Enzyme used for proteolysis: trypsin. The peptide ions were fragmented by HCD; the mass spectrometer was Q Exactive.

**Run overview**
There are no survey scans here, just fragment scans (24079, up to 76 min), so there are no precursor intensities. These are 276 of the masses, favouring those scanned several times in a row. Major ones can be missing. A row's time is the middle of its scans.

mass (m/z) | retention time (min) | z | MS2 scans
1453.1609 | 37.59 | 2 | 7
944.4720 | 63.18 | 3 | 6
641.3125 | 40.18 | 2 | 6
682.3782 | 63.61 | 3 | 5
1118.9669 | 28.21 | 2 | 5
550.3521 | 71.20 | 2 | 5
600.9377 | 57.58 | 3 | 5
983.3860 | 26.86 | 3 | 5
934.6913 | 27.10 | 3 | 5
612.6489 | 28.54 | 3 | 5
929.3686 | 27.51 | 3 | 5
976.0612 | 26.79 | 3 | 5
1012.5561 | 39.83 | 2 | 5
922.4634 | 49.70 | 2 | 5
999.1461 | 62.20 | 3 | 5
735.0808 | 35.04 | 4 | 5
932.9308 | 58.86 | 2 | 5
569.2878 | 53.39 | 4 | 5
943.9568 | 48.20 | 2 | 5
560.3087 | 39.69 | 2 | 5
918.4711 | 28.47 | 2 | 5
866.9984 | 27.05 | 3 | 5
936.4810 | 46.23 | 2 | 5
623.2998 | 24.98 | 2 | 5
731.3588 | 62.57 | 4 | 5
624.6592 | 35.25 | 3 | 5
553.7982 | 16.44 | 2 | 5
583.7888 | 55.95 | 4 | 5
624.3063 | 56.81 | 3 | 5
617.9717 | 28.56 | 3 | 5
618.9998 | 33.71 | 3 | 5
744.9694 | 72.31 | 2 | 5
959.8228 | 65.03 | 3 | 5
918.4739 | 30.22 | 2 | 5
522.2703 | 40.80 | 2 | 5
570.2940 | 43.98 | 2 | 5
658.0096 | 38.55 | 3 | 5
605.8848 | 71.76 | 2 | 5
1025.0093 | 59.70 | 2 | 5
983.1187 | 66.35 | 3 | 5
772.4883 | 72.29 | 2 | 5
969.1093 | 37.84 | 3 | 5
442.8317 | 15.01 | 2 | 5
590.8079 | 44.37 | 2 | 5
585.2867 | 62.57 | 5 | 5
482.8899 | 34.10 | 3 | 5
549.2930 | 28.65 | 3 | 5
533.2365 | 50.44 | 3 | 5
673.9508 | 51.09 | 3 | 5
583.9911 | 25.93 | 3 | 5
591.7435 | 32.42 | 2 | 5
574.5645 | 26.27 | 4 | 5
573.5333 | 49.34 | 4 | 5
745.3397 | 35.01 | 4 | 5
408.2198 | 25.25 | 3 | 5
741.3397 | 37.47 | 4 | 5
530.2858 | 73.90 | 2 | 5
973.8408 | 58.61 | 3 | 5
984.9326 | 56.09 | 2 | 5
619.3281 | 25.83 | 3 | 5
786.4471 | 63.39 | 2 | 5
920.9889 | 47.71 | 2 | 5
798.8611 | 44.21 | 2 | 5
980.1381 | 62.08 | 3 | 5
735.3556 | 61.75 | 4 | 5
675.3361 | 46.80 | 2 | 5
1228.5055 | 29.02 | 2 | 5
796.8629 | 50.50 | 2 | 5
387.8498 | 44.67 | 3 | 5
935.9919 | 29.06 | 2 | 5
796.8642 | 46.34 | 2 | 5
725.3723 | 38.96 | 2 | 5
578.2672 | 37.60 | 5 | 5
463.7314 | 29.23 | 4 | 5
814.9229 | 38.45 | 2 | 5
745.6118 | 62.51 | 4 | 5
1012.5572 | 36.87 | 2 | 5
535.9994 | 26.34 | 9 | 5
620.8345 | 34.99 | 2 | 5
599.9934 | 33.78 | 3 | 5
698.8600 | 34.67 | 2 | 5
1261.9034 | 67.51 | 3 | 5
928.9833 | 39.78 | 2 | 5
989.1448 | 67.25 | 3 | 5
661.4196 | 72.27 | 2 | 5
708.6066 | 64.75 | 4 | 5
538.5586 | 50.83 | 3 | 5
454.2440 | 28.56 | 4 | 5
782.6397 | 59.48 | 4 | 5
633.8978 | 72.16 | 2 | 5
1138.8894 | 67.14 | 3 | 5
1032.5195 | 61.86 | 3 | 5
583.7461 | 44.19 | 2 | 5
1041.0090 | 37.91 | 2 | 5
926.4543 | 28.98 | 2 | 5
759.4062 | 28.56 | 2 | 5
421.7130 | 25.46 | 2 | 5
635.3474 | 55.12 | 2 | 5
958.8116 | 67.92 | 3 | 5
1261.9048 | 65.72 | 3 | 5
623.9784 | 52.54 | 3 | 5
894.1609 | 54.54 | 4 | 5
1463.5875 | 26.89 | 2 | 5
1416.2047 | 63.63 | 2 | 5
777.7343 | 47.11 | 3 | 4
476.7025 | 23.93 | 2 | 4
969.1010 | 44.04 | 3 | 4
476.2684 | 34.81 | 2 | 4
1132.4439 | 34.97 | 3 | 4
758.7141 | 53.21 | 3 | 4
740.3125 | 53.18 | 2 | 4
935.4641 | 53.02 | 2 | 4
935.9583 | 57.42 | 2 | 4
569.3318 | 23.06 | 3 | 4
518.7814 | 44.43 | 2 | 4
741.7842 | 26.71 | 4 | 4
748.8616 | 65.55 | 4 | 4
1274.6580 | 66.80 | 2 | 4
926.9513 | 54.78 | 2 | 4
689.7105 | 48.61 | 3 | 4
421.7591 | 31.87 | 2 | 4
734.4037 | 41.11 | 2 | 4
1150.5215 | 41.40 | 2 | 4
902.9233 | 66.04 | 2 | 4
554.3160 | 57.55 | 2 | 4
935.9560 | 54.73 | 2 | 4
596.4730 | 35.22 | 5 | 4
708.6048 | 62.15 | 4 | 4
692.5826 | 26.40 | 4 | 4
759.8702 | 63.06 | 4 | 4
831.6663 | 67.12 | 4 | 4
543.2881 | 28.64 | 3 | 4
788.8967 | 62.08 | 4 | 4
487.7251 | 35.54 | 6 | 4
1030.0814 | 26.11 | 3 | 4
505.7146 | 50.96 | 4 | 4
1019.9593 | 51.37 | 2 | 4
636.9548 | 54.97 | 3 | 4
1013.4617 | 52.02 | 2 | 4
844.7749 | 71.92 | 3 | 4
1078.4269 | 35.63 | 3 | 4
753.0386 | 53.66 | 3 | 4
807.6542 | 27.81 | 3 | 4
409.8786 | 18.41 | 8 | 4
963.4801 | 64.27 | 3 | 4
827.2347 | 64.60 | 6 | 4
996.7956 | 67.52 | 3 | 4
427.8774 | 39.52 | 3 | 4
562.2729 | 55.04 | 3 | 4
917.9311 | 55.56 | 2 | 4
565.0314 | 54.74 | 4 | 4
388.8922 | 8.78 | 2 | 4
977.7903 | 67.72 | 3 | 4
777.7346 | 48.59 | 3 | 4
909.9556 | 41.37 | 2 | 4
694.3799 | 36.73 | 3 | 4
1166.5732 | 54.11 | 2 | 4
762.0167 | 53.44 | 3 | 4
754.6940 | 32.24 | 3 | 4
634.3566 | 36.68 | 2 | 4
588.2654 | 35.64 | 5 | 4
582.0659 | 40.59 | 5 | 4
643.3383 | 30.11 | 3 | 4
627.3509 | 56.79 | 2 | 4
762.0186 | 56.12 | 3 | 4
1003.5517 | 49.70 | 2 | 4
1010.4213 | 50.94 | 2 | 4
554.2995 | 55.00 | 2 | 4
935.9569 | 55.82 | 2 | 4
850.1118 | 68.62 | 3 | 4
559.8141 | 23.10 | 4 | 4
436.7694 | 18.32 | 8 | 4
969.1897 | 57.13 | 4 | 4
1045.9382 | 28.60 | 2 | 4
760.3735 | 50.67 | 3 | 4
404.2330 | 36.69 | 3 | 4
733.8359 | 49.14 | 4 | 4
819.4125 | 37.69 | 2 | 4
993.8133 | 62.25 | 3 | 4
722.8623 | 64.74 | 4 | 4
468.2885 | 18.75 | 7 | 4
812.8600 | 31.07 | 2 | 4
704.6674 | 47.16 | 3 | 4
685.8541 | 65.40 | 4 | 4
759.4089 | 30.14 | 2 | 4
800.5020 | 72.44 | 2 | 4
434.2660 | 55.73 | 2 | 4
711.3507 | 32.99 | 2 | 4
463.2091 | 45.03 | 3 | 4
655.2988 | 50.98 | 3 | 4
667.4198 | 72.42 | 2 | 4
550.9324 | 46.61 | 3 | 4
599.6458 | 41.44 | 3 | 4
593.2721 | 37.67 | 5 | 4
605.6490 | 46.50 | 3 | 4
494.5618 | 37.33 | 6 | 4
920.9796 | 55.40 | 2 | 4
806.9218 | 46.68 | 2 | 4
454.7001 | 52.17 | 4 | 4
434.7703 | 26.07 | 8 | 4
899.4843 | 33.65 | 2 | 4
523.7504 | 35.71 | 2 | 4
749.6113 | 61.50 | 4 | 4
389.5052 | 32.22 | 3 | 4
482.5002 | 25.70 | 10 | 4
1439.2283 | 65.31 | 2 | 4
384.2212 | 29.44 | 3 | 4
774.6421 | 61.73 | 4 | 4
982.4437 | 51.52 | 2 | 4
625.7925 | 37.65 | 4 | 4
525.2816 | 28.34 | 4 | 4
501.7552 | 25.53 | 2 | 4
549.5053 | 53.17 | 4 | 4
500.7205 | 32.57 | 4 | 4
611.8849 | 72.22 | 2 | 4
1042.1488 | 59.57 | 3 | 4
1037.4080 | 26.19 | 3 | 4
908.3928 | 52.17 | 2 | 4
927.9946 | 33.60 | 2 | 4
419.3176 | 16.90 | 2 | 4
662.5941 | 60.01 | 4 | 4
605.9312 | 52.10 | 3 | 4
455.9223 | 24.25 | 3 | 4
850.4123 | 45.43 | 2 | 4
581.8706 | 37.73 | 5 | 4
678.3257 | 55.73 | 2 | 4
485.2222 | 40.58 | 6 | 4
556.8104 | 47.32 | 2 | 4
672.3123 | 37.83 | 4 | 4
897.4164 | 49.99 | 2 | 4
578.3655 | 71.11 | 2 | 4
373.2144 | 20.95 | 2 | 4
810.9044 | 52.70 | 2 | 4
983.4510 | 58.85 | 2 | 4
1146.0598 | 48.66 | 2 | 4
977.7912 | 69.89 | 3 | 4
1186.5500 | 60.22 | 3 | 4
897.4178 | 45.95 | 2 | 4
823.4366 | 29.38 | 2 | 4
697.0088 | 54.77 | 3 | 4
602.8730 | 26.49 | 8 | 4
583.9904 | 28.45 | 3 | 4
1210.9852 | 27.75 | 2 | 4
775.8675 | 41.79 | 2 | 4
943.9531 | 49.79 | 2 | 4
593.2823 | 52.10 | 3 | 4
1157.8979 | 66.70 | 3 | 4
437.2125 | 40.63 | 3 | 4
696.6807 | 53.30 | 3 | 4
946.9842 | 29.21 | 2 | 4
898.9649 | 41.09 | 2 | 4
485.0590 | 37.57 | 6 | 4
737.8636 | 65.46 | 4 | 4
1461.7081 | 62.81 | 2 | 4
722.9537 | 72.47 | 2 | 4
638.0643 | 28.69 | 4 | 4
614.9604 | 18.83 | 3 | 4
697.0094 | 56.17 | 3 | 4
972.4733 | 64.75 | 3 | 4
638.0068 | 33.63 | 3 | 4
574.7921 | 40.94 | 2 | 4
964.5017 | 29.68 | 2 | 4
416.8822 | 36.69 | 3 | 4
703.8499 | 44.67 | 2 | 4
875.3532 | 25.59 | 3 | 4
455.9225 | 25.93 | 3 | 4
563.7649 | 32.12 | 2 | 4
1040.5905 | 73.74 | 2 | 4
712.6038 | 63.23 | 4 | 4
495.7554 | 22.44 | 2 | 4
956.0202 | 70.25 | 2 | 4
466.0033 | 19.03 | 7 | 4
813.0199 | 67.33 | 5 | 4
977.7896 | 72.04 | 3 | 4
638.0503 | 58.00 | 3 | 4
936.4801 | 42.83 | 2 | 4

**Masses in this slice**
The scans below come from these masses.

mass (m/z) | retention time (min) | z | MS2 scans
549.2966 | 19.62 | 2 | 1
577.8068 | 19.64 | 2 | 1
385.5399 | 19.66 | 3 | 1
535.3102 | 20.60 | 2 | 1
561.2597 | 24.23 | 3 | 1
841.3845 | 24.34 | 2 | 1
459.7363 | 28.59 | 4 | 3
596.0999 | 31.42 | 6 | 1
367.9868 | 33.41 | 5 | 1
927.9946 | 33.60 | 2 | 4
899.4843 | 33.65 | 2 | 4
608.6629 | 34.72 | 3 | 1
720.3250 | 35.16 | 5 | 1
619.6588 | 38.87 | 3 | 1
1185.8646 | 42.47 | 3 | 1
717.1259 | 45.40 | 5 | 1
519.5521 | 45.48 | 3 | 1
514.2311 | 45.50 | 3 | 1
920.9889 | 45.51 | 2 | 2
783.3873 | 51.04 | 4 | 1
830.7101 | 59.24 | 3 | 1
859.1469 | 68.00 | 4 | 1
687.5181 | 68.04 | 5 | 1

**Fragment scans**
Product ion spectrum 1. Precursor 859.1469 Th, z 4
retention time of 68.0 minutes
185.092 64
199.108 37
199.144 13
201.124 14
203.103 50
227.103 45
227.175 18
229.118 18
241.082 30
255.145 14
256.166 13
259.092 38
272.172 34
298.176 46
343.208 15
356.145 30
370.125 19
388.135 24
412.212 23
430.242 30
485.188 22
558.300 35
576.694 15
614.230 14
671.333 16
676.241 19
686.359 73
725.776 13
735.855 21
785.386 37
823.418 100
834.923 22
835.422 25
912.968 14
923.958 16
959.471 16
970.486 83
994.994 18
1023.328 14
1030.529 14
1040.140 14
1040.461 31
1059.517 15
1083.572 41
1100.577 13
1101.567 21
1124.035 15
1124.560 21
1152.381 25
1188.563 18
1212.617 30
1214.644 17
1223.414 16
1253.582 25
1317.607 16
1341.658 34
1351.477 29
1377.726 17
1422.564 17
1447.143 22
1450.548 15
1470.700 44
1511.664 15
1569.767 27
Annotation: none made
Peptide call: unassigned

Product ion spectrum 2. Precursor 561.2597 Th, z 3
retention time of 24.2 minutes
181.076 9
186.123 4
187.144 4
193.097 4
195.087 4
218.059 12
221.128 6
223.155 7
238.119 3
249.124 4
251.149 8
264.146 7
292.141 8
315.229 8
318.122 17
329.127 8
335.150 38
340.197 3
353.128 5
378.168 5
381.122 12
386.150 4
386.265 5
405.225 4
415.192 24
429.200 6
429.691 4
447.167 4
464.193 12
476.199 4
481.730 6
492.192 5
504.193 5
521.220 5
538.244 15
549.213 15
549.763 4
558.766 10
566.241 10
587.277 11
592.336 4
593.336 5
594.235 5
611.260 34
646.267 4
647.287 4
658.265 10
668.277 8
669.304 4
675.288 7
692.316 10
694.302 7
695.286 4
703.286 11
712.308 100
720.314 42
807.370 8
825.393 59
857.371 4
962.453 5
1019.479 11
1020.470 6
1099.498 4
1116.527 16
Annotation: b1 at 186.123, int(GH) at 195.087, int(C(+57.02)G) at 218.059, int(TF-CO) at 221.128, int(HL-CO) at 223.155, int(TF) at 249.124, int(HL) at 251.149, int(PGH) at 292.141, y2-NH3 at 318.122, b2-NH3 at 329.127, y2 at 335.150, int(TFE) at 378.168, int(C(+57.02)GY) at 381.122, b3-NH3 at 386.150, int(PGHL) at 405.225, y3-NH3 at 447.167, y3 at 464.193, y7^2 at 481.730, a4 at 538.244, b4-NH3 at 549.213, y9-H2O^2 at 549.763, y9^2 at 558.766, b4 at 566.241, y4-NH3 at 594.235, y4 at 611.260, b5-NH3 at 646.267, a6 at 692.316, y5-H2O at 694.302, y5-NH3 at 695.286, b6-NH3 at 703.286, y5 at 712.308, b6 at 720.314, y6 at 825.393, b7 at 857.371, y7 at 962.453, y8 at 1019.479, y9-NH3 at 1099.498, y9 at 1116.527
Peptide call: (+57.02)-KC(+57.02)GYPGHLTFEC(+57.02)R, probability 75%; alternatively K(+57.02)C(+57.02)GYPGHLTFEC(+57.02)R, probability 15%

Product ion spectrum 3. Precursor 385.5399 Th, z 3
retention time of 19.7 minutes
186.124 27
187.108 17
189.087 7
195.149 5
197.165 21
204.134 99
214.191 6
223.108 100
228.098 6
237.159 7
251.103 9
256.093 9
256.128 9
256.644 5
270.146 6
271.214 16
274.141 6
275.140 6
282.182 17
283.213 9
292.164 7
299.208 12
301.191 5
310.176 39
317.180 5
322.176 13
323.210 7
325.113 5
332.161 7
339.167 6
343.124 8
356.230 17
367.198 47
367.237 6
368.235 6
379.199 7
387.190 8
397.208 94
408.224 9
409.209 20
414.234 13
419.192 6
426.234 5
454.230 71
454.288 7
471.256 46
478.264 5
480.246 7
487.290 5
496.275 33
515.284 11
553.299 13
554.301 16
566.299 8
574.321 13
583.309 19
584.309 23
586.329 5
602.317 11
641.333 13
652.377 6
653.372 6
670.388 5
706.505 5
Annotation: int(SVS-H2O) at 256.128, a2 at 271.214, int(SVS) at 274.141, b2-NH3 at 282.182, y2-H2O at 292.164, b2 at 299.208, y2 at 310.176, b3 at 356.230, y3-H2O at 379.199, int(IGDT) at 387.190, y3 at 397.208, b4-NH3 at 454.230, b4 at 471.256, y4-H2O at 478.264, y4 at 496.275, y5 at 583.309
Peptide call: K(+57.02)IGDTSVSYK, probability 35%; alternatively (+57.02)-KIGDTSVSYK, probability 35%

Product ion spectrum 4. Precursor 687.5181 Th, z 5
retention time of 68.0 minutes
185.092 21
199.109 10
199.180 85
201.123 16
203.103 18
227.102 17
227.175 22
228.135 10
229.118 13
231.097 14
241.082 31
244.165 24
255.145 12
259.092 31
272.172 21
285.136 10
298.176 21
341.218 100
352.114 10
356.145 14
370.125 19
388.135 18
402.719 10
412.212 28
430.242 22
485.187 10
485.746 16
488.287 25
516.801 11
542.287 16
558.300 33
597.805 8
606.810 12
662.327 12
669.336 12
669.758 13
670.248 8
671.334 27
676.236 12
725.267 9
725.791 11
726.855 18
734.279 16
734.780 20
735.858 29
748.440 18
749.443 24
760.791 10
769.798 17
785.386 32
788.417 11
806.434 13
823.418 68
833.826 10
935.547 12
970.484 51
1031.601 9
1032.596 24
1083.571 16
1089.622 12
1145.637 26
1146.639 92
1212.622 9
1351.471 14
Annotation: b2-H2O at 185.092, b2 at 203.103, int(AGV) at 228.135, y2-NH3 at 255.145, y2 at 272.172, b3-H2O at 298.176, int(PEE) at 356.145, int(EEE-H2O) at 370.125, int(EEE) at 388.135, y7^2 at 412.212, y4 at 430.242, y8^2 at 485.746, b5 at 542.287, y5 at 558.300, y10-H2O^2 at 597.805, y10^2 at 606.810, y11-H2O^2 at 662.327, y6-NH3 at 669.336, y12-H2O^2 at 726.855, y12^2 at 735.858, y13^2 at 785.386, y7 at 823.418, y8 at 970.484, y9 at 1083.571, y10 at 1212.622
Peptide call: TTIPEEEEEEEEAAGVVVEEELFHQQGTPR and a sodium ion in place of a proton (+21.982 Da), position not fixed by the fragments, probability 40%

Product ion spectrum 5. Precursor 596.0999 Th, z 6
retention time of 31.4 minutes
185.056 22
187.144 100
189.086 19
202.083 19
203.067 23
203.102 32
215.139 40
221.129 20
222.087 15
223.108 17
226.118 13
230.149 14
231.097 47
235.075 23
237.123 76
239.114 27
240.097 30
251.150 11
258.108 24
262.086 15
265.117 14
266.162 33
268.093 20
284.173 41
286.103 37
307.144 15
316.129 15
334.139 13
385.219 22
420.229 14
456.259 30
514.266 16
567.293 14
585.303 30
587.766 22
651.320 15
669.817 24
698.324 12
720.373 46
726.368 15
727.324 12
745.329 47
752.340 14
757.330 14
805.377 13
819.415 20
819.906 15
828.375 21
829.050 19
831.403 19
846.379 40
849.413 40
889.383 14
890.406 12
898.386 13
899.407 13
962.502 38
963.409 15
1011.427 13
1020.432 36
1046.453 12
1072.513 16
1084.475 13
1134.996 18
Annotation: b2-H2O at 185.056, b2 at 203.067, y2-H2O at 266.162, y2 at 284.173, b3-H2O at 286.103, y3 at 385.219, y4 at 456.259, y5-H2O at 567.293, y5 at 585.303, y6-H2O at 727.324, y6 at 745.329, y12^2 at 752.340, y20^3 at 828.375, y7 at 846.379, y14-H2O^2 at 889.383, y14^2 at 898.386, y16-H2O^2 at 1011.427, y16^2 at 1020.432, y17^2 at 1084.475, y18^2 at 1134.996
Peptide call: DSTYSM(+15.99)SSTLTLTKDEYERHNSYTC(+57.02)EATHK, probability 90%

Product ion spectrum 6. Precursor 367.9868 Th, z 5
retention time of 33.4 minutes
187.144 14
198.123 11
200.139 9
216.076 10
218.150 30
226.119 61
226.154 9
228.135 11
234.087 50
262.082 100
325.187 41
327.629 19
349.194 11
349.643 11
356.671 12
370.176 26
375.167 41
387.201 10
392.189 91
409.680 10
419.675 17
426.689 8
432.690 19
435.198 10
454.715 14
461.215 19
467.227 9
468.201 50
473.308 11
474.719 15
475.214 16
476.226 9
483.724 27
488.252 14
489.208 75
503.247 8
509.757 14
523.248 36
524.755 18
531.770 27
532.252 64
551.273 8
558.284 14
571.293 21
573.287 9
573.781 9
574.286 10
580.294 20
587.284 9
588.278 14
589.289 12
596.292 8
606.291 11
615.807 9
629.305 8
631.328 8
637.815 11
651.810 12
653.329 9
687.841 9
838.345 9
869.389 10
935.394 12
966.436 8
Annotation: none made
Peptide call: not identified

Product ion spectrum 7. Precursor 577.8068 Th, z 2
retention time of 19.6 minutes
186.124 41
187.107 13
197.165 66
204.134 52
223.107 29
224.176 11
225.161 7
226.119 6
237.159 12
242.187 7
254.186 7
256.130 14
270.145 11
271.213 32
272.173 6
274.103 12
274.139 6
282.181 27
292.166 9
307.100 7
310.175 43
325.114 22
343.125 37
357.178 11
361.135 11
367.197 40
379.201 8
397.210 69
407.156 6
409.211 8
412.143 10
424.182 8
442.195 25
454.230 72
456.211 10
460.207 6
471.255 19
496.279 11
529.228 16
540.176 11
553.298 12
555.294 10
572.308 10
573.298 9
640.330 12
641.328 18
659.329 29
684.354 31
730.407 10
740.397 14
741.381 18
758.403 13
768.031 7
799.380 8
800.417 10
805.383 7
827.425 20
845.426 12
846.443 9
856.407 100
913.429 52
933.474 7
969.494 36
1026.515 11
Annotation: int(SV) at 187.107, int(SVS-H2O) at 256.130, a2 at 271.213, int(GDT) at 274.103, int(SVS) at 274.139, b2-NH3 at 282.181, y2-H2O at 292.166, y2 at 310.175, int(GDTS) at 361.135, y3-H2O at 379.201, y3 at 397.210, b4-NH3 at 454.230, b4 at 471.255, y4 at 496.279, b5 at 572.308, b6-H2O at 641.328, b6 at 659.329, y6 at 684.354, a7 at 730.407, b7-H2O at 740.397, b7-NH3 at 741.381, b7 at 758.403, y7 at 799.380, b8-H2O at 827.425, b8 at 845.426, y8 at 856.407, y9 at 969.494
Peptide call: K(+57.02)IGDTSVSYK, probability 40%; alternatively (+57.02)-KIGDTSVSYK, probability 35%

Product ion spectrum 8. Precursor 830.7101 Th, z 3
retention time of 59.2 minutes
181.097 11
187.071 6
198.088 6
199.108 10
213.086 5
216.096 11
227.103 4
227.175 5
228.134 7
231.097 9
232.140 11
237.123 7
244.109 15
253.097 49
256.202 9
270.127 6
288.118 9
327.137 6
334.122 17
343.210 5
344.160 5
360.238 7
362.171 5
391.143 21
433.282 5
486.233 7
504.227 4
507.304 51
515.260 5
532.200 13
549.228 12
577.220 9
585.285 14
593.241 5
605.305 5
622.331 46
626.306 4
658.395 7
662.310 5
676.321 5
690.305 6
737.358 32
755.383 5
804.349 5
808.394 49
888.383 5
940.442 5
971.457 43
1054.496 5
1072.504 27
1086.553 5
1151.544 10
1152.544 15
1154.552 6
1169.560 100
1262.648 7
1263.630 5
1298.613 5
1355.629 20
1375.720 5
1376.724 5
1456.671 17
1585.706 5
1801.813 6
Annotation: int(PT-H2O) at 181.097, int(GE) at 187.071, int(NT-H2O) at 198.088, int(PT) at 199.108, int(TE-H2O) at 213.086, int(NT) at 216.096, int(EP) at 227.103, int(IN) at 228.134, int(TE) at 231.097, y2 at 232.140, int(GW) at 244.109, int(ETG) at 288.118, b2 at 334.122, y3-NH3 at 343.210, int(PTY-H2O) at 344.160, y3 at 360.238, int(PTY) at 362.171, b3 at 391.143, y8^2 at 486.233, int(M(+15.99)GWI) at 504.227, y4 at 507.304, int(WINT) at 515.260, a4 at 549.228, b4 at 577.220, y10^2 at 585.285, y5-NH3 at 605.305, y5 at 622.331, b5-CH4SO at 626.306, a5 at 662.310, b5 at 690.305, y6 at 737.358, b6 at 804.349, y7 at 808.394, y8 at 971.457, y9-H2O at 1054.496, y9 at 1072.504, y10-H2O at 1151.544, y10 at 1169.560, y11 at 1298.613, y12 at 1355.629, y13 at 1456.671, y14 at 1585.706
Peptide call: WM(+15.99)GWINTETGEPTYADDFKGR, probability 98%

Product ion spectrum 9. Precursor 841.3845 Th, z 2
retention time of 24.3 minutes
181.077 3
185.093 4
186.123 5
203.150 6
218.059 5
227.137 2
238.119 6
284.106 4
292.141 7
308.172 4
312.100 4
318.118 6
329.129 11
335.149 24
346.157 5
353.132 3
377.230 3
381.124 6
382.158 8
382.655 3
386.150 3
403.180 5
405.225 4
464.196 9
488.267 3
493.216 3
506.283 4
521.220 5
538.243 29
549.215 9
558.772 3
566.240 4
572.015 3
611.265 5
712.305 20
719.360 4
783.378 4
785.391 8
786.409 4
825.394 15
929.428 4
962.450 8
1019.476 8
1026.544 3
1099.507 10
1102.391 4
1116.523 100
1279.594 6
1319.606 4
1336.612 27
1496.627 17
Annotation: b1 at 186.123, int(C(+57.02)G) at 218.059, int(PGH) at 292.141, int(GHL) at 308.172, y2-NH3 at 318.118, b2-NH3 at 329.129, y2 at 335.149, b2 at 346.157, int(C(+57.02)GY) at 381.124, b3-NH3 at 386.150, b3 at 403.180, int(PGHL) at 405.225, y3 at 464.196, a4 at 538.243, b4-NH3 at 549.215, y9^2 at 558.772, b4 at 566.240, y4 at 611.265, y5 at 712.305, y6 at 825.394, y7 at 962.450, y8 at 1019.476, y9-NH3 at 1099.507, y9 at 1116.523, y10 at 1279.594, y11-NH3 at 1319.606, y11 at 1336.612, y12 at 1496.627
Peptide call: (+57.02)-KC(+57.02)GYPGHLTFEC(+57.02)R, probability 75%; alternatively K(+57.02)C(+57.02)GYPGHLTFEC(+57.02)R, probability 10%

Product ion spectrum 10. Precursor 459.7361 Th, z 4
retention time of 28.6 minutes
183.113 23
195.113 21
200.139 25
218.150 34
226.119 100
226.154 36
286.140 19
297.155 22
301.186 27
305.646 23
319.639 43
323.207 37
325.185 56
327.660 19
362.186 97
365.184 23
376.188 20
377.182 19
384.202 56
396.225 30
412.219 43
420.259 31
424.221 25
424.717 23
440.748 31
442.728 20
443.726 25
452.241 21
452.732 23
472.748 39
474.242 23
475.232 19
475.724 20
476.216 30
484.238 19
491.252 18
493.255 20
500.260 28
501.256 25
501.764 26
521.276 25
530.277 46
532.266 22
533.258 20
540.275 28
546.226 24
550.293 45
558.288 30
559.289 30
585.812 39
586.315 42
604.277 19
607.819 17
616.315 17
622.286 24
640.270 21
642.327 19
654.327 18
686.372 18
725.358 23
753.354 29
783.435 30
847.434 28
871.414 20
Annotation: none made
Peptide call: unassigned

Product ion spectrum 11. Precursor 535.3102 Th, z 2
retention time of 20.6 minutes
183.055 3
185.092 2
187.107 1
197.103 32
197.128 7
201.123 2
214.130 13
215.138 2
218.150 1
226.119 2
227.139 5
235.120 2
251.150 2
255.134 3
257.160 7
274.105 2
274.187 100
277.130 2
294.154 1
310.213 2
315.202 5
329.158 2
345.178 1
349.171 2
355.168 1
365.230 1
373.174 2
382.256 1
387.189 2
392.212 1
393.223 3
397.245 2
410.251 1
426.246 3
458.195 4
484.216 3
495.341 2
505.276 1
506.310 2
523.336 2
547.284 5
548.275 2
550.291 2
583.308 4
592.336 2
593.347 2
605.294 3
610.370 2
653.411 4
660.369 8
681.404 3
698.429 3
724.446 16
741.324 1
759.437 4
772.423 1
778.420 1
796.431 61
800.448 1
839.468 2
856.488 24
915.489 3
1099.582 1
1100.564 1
Annotation: b2-NH3 at 197.103, int(PV) at 197.128, int(LS) at 201.123, b2 at 214.130, y2-NH3 at 257.160, int(SAD) at 274.105, y2 at 274.187, b3-NH3 at 294.154, int(PVL) at 310.213, int(SADV) at 373.174, a4 at 382.256, int(LSAD) at 387.189, b4-NH3 at 393.223, int(PVLS) at 397.245, b4 at 410.251, a5 at 495.341, b5-NH3 at 506.310, b5 at 523.336, y5 at 547.284, int(PVLSAD) at 583.308, b6 at 610.370, a7 at 653.411, y6 at 660.369, b7 at 681.404, y7 at 759.437, b8-H2O at 778.420, b8 at 796.431, y8-NH3 at 839.468, y8 at 856.488
Peptide call: GRPVLSADVR, probability 99%

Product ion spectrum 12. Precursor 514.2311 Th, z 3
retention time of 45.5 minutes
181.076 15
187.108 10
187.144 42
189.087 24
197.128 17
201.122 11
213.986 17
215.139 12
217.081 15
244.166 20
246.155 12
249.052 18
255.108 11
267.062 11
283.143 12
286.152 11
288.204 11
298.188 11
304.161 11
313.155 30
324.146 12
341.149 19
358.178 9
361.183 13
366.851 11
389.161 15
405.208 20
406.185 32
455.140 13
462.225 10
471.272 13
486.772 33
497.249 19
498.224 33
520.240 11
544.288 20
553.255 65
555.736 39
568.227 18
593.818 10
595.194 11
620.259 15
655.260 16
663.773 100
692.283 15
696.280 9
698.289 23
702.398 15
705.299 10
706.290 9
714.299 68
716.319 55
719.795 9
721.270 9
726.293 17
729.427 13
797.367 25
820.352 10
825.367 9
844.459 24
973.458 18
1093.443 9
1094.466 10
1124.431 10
Annotation: a2 at 187.144, int(TS) at 189.087, b2-H2O at 197.128, b2 at 215.139, int(SE) at 217.081, y2 at 246.155, int(ED(+21.98)) at 267.062, y3-NH3 at 389.161, y3 at 406.185, int(TSED(+21.98)) at 455.140, y4 at 553.255, y9^2 at 555.736, b5 at 568.227, y10^2 at 620.259, b6 at 655.260, y11^2 at 663.773, y12-H2O^2 at 705.299, y12^2 at 714.299, y5 at 716.319, b7 at 726.293, a8 at 797.367, b8 at 825.367, y8 at 973.458, y9-NH3 at 1093.443
Peptide call: LTSEDSAVYFC(+57.02)AR plus a sodium ion in place of a proton (+21.982 Da), site not determined, probability 90%

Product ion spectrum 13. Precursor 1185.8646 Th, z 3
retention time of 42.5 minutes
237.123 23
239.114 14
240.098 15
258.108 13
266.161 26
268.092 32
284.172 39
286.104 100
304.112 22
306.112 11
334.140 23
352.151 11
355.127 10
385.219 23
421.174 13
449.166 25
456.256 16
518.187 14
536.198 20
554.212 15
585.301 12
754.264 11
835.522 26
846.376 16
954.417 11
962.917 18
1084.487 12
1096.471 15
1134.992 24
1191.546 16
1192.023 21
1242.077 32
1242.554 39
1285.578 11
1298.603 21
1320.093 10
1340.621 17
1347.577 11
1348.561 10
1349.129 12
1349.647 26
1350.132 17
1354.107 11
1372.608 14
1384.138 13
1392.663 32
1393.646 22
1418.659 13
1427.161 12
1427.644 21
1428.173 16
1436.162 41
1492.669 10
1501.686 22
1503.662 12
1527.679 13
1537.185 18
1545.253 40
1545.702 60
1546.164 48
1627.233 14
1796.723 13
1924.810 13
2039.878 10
Compared with scan 5, the neutral mass is about 15.98 Da lighter. The peaks in common include scan 5's y2, y3, y4, y5, y7, y17^2 and y18^2.
Annotation: int(TH) at 239.114, y2-H2O at 266.161, y2 at 284.172, b3-H2O at 286.104, b3 at 304.112, int(SMS) at 306.112, int(STY-H2O) at 334.140, int(STY) at 352.151, y3 at 385.219, b4-H2O at 449.166, y4 at 456.256, b5-H2O at 536.198, b5 at 554.212, y5 at 585.301, b7-H2O at 754.264, y7 at 846.376, y15-NH3^2 at 954.417, y15^2 at 962.917, y17^2 at 1084.487, y9 at 1096.471, y18^2 at 1134.992, y19^2 at 1191.546, y20^2 at 1242.077, y21^2 at 1298.603, y22-NH3^2 at 1340.621, y11 at 1347.577, y22^2 at 1349.129, y23-NH3^2 at 1384.138, y23^2 at 1392.663, y24-H2O^2 at 1427.161, y24-NH3^2 at 1427.644, y24^2 at 1436.162, y25-H2O^2 at 1492.669, y25^2 at 1501.686, y12 at 1503.662, y15 at 1924.810, y16 at 2039.878
Peptide call: DSTYSMSSTLTLTKDEYERHNSYTC(+57.02)EATHK, probability 99%

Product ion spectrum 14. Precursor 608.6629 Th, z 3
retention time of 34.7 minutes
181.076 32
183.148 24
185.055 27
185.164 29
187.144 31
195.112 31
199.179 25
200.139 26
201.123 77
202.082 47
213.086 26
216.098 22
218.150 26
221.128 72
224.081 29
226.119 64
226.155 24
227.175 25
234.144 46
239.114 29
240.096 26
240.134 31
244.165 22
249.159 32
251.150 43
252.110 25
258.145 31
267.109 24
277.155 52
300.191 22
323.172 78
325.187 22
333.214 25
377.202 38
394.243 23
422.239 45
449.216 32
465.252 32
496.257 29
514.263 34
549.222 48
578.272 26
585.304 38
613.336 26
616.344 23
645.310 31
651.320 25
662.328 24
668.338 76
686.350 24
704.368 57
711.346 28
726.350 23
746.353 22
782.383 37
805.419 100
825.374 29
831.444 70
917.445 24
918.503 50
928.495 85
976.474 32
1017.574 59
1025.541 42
Annotation: b2 at 195.112, y2-H2O at 200.139, y2-NH3 at 201.123, y2 at 218.150, b3 at 323.172, int(PQV) at 325.187, a4 at 394.243, b4 at 422.239, b5 at 585.304, b6-H2O at 668.338, b6 at 686.350, int(PPKEQM) at 711.346, y7 at 831.444, y8 at 928.495, y9 at 1025.541
Peptide call: (+26.02)-APQVYTIPPPKEQMAK, probability 90%

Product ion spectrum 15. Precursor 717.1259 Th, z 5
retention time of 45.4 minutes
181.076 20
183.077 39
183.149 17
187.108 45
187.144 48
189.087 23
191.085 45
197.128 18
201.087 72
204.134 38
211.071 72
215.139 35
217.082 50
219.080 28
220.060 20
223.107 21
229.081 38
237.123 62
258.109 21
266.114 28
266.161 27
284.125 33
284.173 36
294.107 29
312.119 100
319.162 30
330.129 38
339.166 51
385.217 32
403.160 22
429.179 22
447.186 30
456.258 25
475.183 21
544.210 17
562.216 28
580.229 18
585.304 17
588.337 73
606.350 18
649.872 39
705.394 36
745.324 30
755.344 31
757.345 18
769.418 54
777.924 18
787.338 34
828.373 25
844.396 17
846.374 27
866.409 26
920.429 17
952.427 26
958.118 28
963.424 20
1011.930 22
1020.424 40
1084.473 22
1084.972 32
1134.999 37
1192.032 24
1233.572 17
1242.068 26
Annotation: a2 at 201.087, b2-H2O at 211.071, b2 at 229.081, y2-H2O at 266.161, y2 at 284.173, b3-H2O at 312.119, b3 at 330.129, y3 at 385.217, y4 at 456.258, b4-H2O at 475.183, b5-H2O at 562.216, b5 at 580.229, y5 at 585.304, y6 at 745.324, y20^3 at 828.373, y7 at 846.374, y16-NH3^2 at 1011.930, y16^2 at 1020.424, y17^2 at 1084.473, y17^2 isotope at 1084.972, y18^2 at 1134.999, y20-NH3^2 at 1233.572, y20^2 at 1242.068
Peptide call: (+26.02)-DSTYSMSSTLTLTKDEYERHNSYTC(+57.02)EATHK, probability 40%

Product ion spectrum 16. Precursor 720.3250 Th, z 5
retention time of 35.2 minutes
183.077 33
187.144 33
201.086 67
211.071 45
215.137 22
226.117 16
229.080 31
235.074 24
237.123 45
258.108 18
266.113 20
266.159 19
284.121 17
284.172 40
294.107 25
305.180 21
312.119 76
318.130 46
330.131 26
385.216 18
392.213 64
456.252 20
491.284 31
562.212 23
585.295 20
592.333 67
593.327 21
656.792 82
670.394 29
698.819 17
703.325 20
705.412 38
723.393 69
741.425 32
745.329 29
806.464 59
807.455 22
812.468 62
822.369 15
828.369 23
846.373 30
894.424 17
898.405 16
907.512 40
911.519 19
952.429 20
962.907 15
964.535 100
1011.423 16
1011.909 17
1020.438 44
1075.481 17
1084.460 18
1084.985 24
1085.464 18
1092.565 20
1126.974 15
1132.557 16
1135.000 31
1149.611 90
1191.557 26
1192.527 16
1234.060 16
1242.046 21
Relative to scan 5, the neutral mass is about 26.03 Da heavier. The peaks in common include scan 5's y5, y6, y7, y14^2, y16^2, y17^2, y18^2 and y20^3.
Annotation: a2 at 201.086, b2-H2O at 211.071, b2 at 229.080, y2-H2O at 266.159, y2 at 284.172, b3-H2O at 312.119, b3 at 330.131, y3 at 385.216, y4 at 456.252, b5-H2O at 562.212, y5 at 585.295, y6 at 745.329, y20^3 at 828.369, y7 at 846.373, y14^2 at 898.405, y15^2 at 962.907, y16-H2O^2 at 1011.423, y16-NH3^2 at 1011.909, y16^2 at 1020.438, y17-H2O^2 at 1075.481, y17^2 at 1084.460, y18^2 at 1135.000, y19^2 at 1191.557, y10-H2O at 1192.527, y20^2 at 1242.046
Peptide call: (+26.02)-DSTYSM(+15.99)SSTLTLTKDEYERHNSYTC(+57.02)EATHK, probability 90%

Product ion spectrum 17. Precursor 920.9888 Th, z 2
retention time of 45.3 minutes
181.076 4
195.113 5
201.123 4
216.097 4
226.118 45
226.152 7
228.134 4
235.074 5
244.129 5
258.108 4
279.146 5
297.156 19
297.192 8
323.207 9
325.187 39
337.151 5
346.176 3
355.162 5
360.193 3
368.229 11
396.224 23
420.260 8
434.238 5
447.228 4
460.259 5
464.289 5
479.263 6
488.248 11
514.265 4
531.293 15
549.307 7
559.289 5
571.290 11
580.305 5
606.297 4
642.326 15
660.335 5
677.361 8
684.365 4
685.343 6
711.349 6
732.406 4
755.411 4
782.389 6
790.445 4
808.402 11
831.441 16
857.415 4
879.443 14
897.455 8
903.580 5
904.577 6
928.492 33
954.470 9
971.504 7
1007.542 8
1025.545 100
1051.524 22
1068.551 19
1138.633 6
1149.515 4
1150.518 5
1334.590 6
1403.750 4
Annotation: none made
Peptide call: unassigned

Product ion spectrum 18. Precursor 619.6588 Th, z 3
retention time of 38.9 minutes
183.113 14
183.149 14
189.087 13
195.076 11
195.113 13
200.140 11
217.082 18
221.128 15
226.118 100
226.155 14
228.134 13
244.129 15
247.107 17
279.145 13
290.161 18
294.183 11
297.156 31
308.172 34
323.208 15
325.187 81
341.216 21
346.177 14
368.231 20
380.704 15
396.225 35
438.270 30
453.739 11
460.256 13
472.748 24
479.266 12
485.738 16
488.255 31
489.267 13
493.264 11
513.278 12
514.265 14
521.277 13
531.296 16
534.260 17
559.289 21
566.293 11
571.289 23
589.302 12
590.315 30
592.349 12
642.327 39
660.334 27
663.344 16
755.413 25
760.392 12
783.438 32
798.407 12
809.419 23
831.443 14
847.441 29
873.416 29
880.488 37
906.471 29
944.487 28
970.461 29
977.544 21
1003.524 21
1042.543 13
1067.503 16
Annotation: none made
Peptide call: unknown

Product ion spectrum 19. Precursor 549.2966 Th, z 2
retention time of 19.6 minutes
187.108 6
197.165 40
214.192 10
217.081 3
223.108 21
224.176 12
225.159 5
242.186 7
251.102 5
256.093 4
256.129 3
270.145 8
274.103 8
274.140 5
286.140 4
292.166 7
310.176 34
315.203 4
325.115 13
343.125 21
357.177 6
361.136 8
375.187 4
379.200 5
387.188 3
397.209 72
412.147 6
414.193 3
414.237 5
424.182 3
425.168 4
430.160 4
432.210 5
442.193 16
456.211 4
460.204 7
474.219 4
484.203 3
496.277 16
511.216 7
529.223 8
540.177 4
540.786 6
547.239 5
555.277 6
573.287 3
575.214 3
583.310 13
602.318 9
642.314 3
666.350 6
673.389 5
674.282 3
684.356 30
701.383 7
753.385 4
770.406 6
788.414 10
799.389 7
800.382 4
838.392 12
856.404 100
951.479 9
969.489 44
Annotation: int(SV) at 187.108, a2 at 214.192, int(DT) at 217.081, int(SY-CO) at 223.108, b2-H2O at 224.176, b2-NH3 at 225.159, b2 at 242.186, int(SY) at 251.102, int(GDT-H2O) at 256.093, int(SVS-H2O) at 256.129, int(GDT) at 274.103, int(SVS) at 274.140, int(IGD) at 286.140, y2-H2O at 292.166, y2 at 310.176, int(GDTS) at 361.136, int(TSVS) at 375.187, y3-H2O at 379.200, int(IGDT) at 387.188, y3 at 397.209, b4 at 414.237, y4 at 496.277, parent-NH3^2 at 540.786, y5 at 583.310, b6 at 602.318, y6-H2O at 666.350, a7 at 673.389, y6 at 684.356, b7 at 701.383, b8-H2O at 770.406, b8 at 788.414, y7 at 799.389, y8-H2O at 838.392, y8 at 856.404, b9 at 951.479, y9 at 969.489
Peptide call: KIGDTSVSYK, probability 99%

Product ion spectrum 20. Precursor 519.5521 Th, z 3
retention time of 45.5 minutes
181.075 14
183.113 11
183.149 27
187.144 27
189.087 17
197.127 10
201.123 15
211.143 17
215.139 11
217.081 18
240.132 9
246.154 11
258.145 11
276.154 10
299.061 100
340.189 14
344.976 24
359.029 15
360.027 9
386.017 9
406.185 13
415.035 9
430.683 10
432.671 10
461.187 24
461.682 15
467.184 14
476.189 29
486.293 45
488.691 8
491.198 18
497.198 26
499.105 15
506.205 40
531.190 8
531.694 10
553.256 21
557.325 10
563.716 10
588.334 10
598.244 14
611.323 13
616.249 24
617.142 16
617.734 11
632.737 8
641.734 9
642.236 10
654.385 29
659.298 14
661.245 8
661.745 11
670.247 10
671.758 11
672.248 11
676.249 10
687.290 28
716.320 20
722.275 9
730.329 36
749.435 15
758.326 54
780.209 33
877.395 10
Annotation: a2 at 187.144, b2-H2O at 197.127, b2 at 215.139, y2 at 246.154, y3 at 406.185, y4 at 553.256, y9^2 at 563.716, y11^2 at 671.758, y5 at 716.320, y12^2 at 722.275
Peptide call: LTSEDSAVYFC(+57.02)AR + a calcium ion in place of two protons (+37.947 Da) (site open), probability 40%

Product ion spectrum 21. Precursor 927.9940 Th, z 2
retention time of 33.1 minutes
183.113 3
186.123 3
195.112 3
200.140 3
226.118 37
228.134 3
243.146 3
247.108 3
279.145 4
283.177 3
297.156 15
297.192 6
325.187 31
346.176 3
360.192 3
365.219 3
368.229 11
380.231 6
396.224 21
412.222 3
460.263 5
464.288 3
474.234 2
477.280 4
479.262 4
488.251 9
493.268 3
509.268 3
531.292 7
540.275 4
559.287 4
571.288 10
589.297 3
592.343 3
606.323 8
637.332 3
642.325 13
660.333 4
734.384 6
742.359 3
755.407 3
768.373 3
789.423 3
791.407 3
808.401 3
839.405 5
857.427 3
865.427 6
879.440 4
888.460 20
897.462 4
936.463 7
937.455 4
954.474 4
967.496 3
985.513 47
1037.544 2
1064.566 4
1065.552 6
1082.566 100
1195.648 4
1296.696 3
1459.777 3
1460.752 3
Annotation: int(PP) at 195.112, y2-H2O at 200.140, int(PQ) at 226.118, int(QV) at 228.134, b3-H2O at 279.145, int(PK(+57.02)) at 283.177, b3 at 297.156, int(PQV) at 325.187, a4 at 368.229, int(PPK(+57.02)) at 380.231, b4 at 396.224, int(PK(+57.02)E) at 412.222, int(PPPK(+57.02)) at 477.280, int(PQVY) at 488.251, int(PPK(+57.02)E) at 509.268, a5 at 531.292, int(PK(+57.02)EQ) at 540.275, b5 at 559.287, int(PQVYT) at 589.297, int(PPPK(+57.02)E) at 606.323, int(PPK(+57.02)EQ) at 637.332, b6-H2O at 642.325, b6 at 660.333, int(PPPK(+57.02)EQ) at 734.384, int(PK(+57.02)EQMA) at 742.359, b7-H2O at 755.407, int(PPK(+57.02)EQM) at 768.373, y6 at 791.407, y7 at 888.460, y8-H2O at 967.496, y8 at 985.513, y9 at 1082.566, y10 at 1195.648, y11 at 1296.696
Peptide call: APQVYTIPPPK(+57.02)EQMAK, probability 40%; alternatively APQVYTIPPPKEQM(+57.02)AK, probability 25%; alternatively APQVYTIPPPKE(+57.02)QMAK, probability 5%

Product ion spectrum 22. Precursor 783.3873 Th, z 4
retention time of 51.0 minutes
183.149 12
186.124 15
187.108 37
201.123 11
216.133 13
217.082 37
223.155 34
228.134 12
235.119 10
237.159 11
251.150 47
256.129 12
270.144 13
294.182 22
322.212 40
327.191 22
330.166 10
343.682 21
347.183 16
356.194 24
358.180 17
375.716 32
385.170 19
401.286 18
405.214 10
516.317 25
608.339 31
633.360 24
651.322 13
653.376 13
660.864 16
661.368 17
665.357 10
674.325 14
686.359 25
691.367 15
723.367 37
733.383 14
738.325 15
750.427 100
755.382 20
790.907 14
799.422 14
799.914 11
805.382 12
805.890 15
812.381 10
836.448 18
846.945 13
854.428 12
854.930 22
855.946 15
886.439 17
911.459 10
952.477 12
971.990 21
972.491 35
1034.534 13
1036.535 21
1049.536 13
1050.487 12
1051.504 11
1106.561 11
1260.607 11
Annotation: a2 at 223.155, b2 at 251.150, y5^2 at 327.191, b3-H2O at 347.183, y6^2 at 375.716, y3 at 401.286, y4 at 516.317, y5 at 653.376, y6 at 750.427, b14^2 at 805.382, b14^2 isotope at 805.890, b15^2 at 854.930, b16^2 at 911.459, y8 at 952.477, y9 at 1049.536, y10 at 1106.561
Peptide call: HLNVFEGEQVNRGEVISDGPSDPHDILR picked at isotope +1, probability 60%; alternatively HLNVFEGEQVN(+0.98)RGEVISDGPSDPHDILR, probability 10%

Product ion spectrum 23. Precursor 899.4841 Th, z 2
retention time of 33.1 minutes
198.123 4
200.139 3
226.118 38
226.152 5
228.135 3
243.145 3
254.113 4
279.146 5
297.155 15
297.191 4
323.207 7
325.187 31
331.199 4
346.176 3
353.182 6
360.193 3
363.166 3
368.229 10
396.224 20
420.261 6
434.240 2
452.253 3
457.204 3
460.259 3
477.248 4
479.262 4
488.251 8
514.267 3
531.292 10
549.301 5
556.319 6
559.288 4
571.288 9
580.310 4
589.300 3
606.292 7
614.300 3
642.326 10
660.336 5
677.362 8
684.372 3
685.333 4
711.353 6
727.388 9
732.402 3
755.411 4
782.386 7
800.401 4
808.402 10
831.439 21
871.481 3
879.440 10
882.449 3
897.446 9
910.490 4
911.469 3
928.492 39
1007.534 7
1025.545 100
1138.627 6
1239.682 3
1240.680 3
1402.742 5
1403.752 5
Against scan 14, the neutral mass is about 26.01 Da lighter. The peaks in common include scan 14's y7, y8 and y9. Moved by the same mass: that scan's b3 to 297.155, b4 to 396.224, b5 to 559.288, b6 to 660.336.
Annotation: int(PQ-CO) at 198.123, y2-H2O at 200.139, int(PQ) at 226.118, int(QV) at 228.135, b3-H2O at 279.146, b3 at 297.155, int(PPK) at 323.207, int(PQV) at 325.187, a4 at 368.229, b4 at 396.224, int(PPPK) at 420.261, int(PPKE) at 452.253, y4 at 477.248, int(PQVY) at 488.251, a5 at 531.292, int(PPPKE) at 549.301, b5 at 559.288, int(PPKEQ) at 580.310, int(PQVYT) at 589.300, y5 at 606.292, int(PKEQM) at 614.300, b6-H2O at 642.326, b6 at 660.336, int(PPPKEQ) at 677.362, int(PKEQMA) at 685.333, int(PPKEQM) at 711.353, b7-H2O at 755.411, y7 at 831.439, y8-H2O at 910.490, y8-NH3 at 911.469, y8 at 928.492, y9-H2O at 1007.534, y9 at 1025.545, y10 at 1138.627, y11 at 1239.682, y11 isotope at 1240.680, y12 at 1402.742, y12 isotope at 1403.752
Peptide call: APQVYTIPPPKEQMAK, probability 99%

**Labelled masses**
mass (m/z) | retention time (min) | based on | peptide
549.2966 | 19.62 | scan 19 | KIGDTSVSYK
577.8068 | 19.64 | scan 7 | K(+57.02)IGDTSVSYK (only a guess)
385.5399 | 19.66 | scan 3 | K(+57.02)IGDTSVSYK (only a guess)
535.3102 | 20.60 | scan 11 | GRPVLSADVR
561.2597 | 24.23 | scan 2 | (+57.02)-KC(+57.02)GYPGHLTFEC(+57.02)R (site uncertain)
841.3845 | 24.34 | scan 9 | (+57.02)-KC(+57.02)GYPGHLTFEC(+57.02)R (site uncertain)
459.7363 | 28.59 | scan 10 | unassigned
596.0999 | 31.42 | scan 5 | DSTYSM(+15.99)SSTLTLTKDEYERHNSYTC(+57.02)EATHK
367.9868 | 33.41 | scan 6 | unassigned
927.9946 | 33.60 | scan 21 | APQVYTIPPPK(+57.02)EQMAK (only a guess)
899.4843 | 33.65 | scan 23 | APQVYTIPPPKEQMAK
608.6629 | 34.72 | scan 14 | (+26.02)-APQVYTIPPPKEQMAK
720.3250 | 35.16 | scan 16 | (+26.02)-DSTYSM(+15.99)SSTLTLTKDEYERHNSYTC(+57.02)EATHK
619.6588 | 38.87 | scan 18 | unassigned
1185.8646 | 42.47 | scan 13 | DSTYSMSSTLTLTKDEYERHNSYTC(+57.02)EATHK
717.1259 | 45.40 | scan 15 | (+26.02)-DSTYSMSSTLTLTKDEYERHNSYTC(+57.02)EATHK (only a guess)
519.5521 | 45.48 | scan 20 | LTSEDSAVYFC(+57.02)AR with a calcium ion in place of two protons (+37.947 Da); the site is not settled (only a guess)
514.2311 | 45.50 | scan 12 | LTSEDSAVYFC(+57.02)AR + a sodium ion in place of a proton (+21.982 Da) (site open)
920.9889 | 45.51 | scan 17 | unassigned
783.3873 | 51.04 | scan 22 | HLNVFEGEQVNRGEVISDGPSDPHDILR picked at isotope +1 (uncertain)
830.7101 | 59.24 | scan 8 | WM(+15.99)GWINTETGEPTYADDFKGR
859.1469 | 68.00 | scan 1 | unassigned
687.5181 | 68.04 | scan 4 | TTIPEEEEEEEEAAGVVVEEELFHQQGTPR + a sodium ion in place of a proton (+21.982 Da) (site open) (only a guess)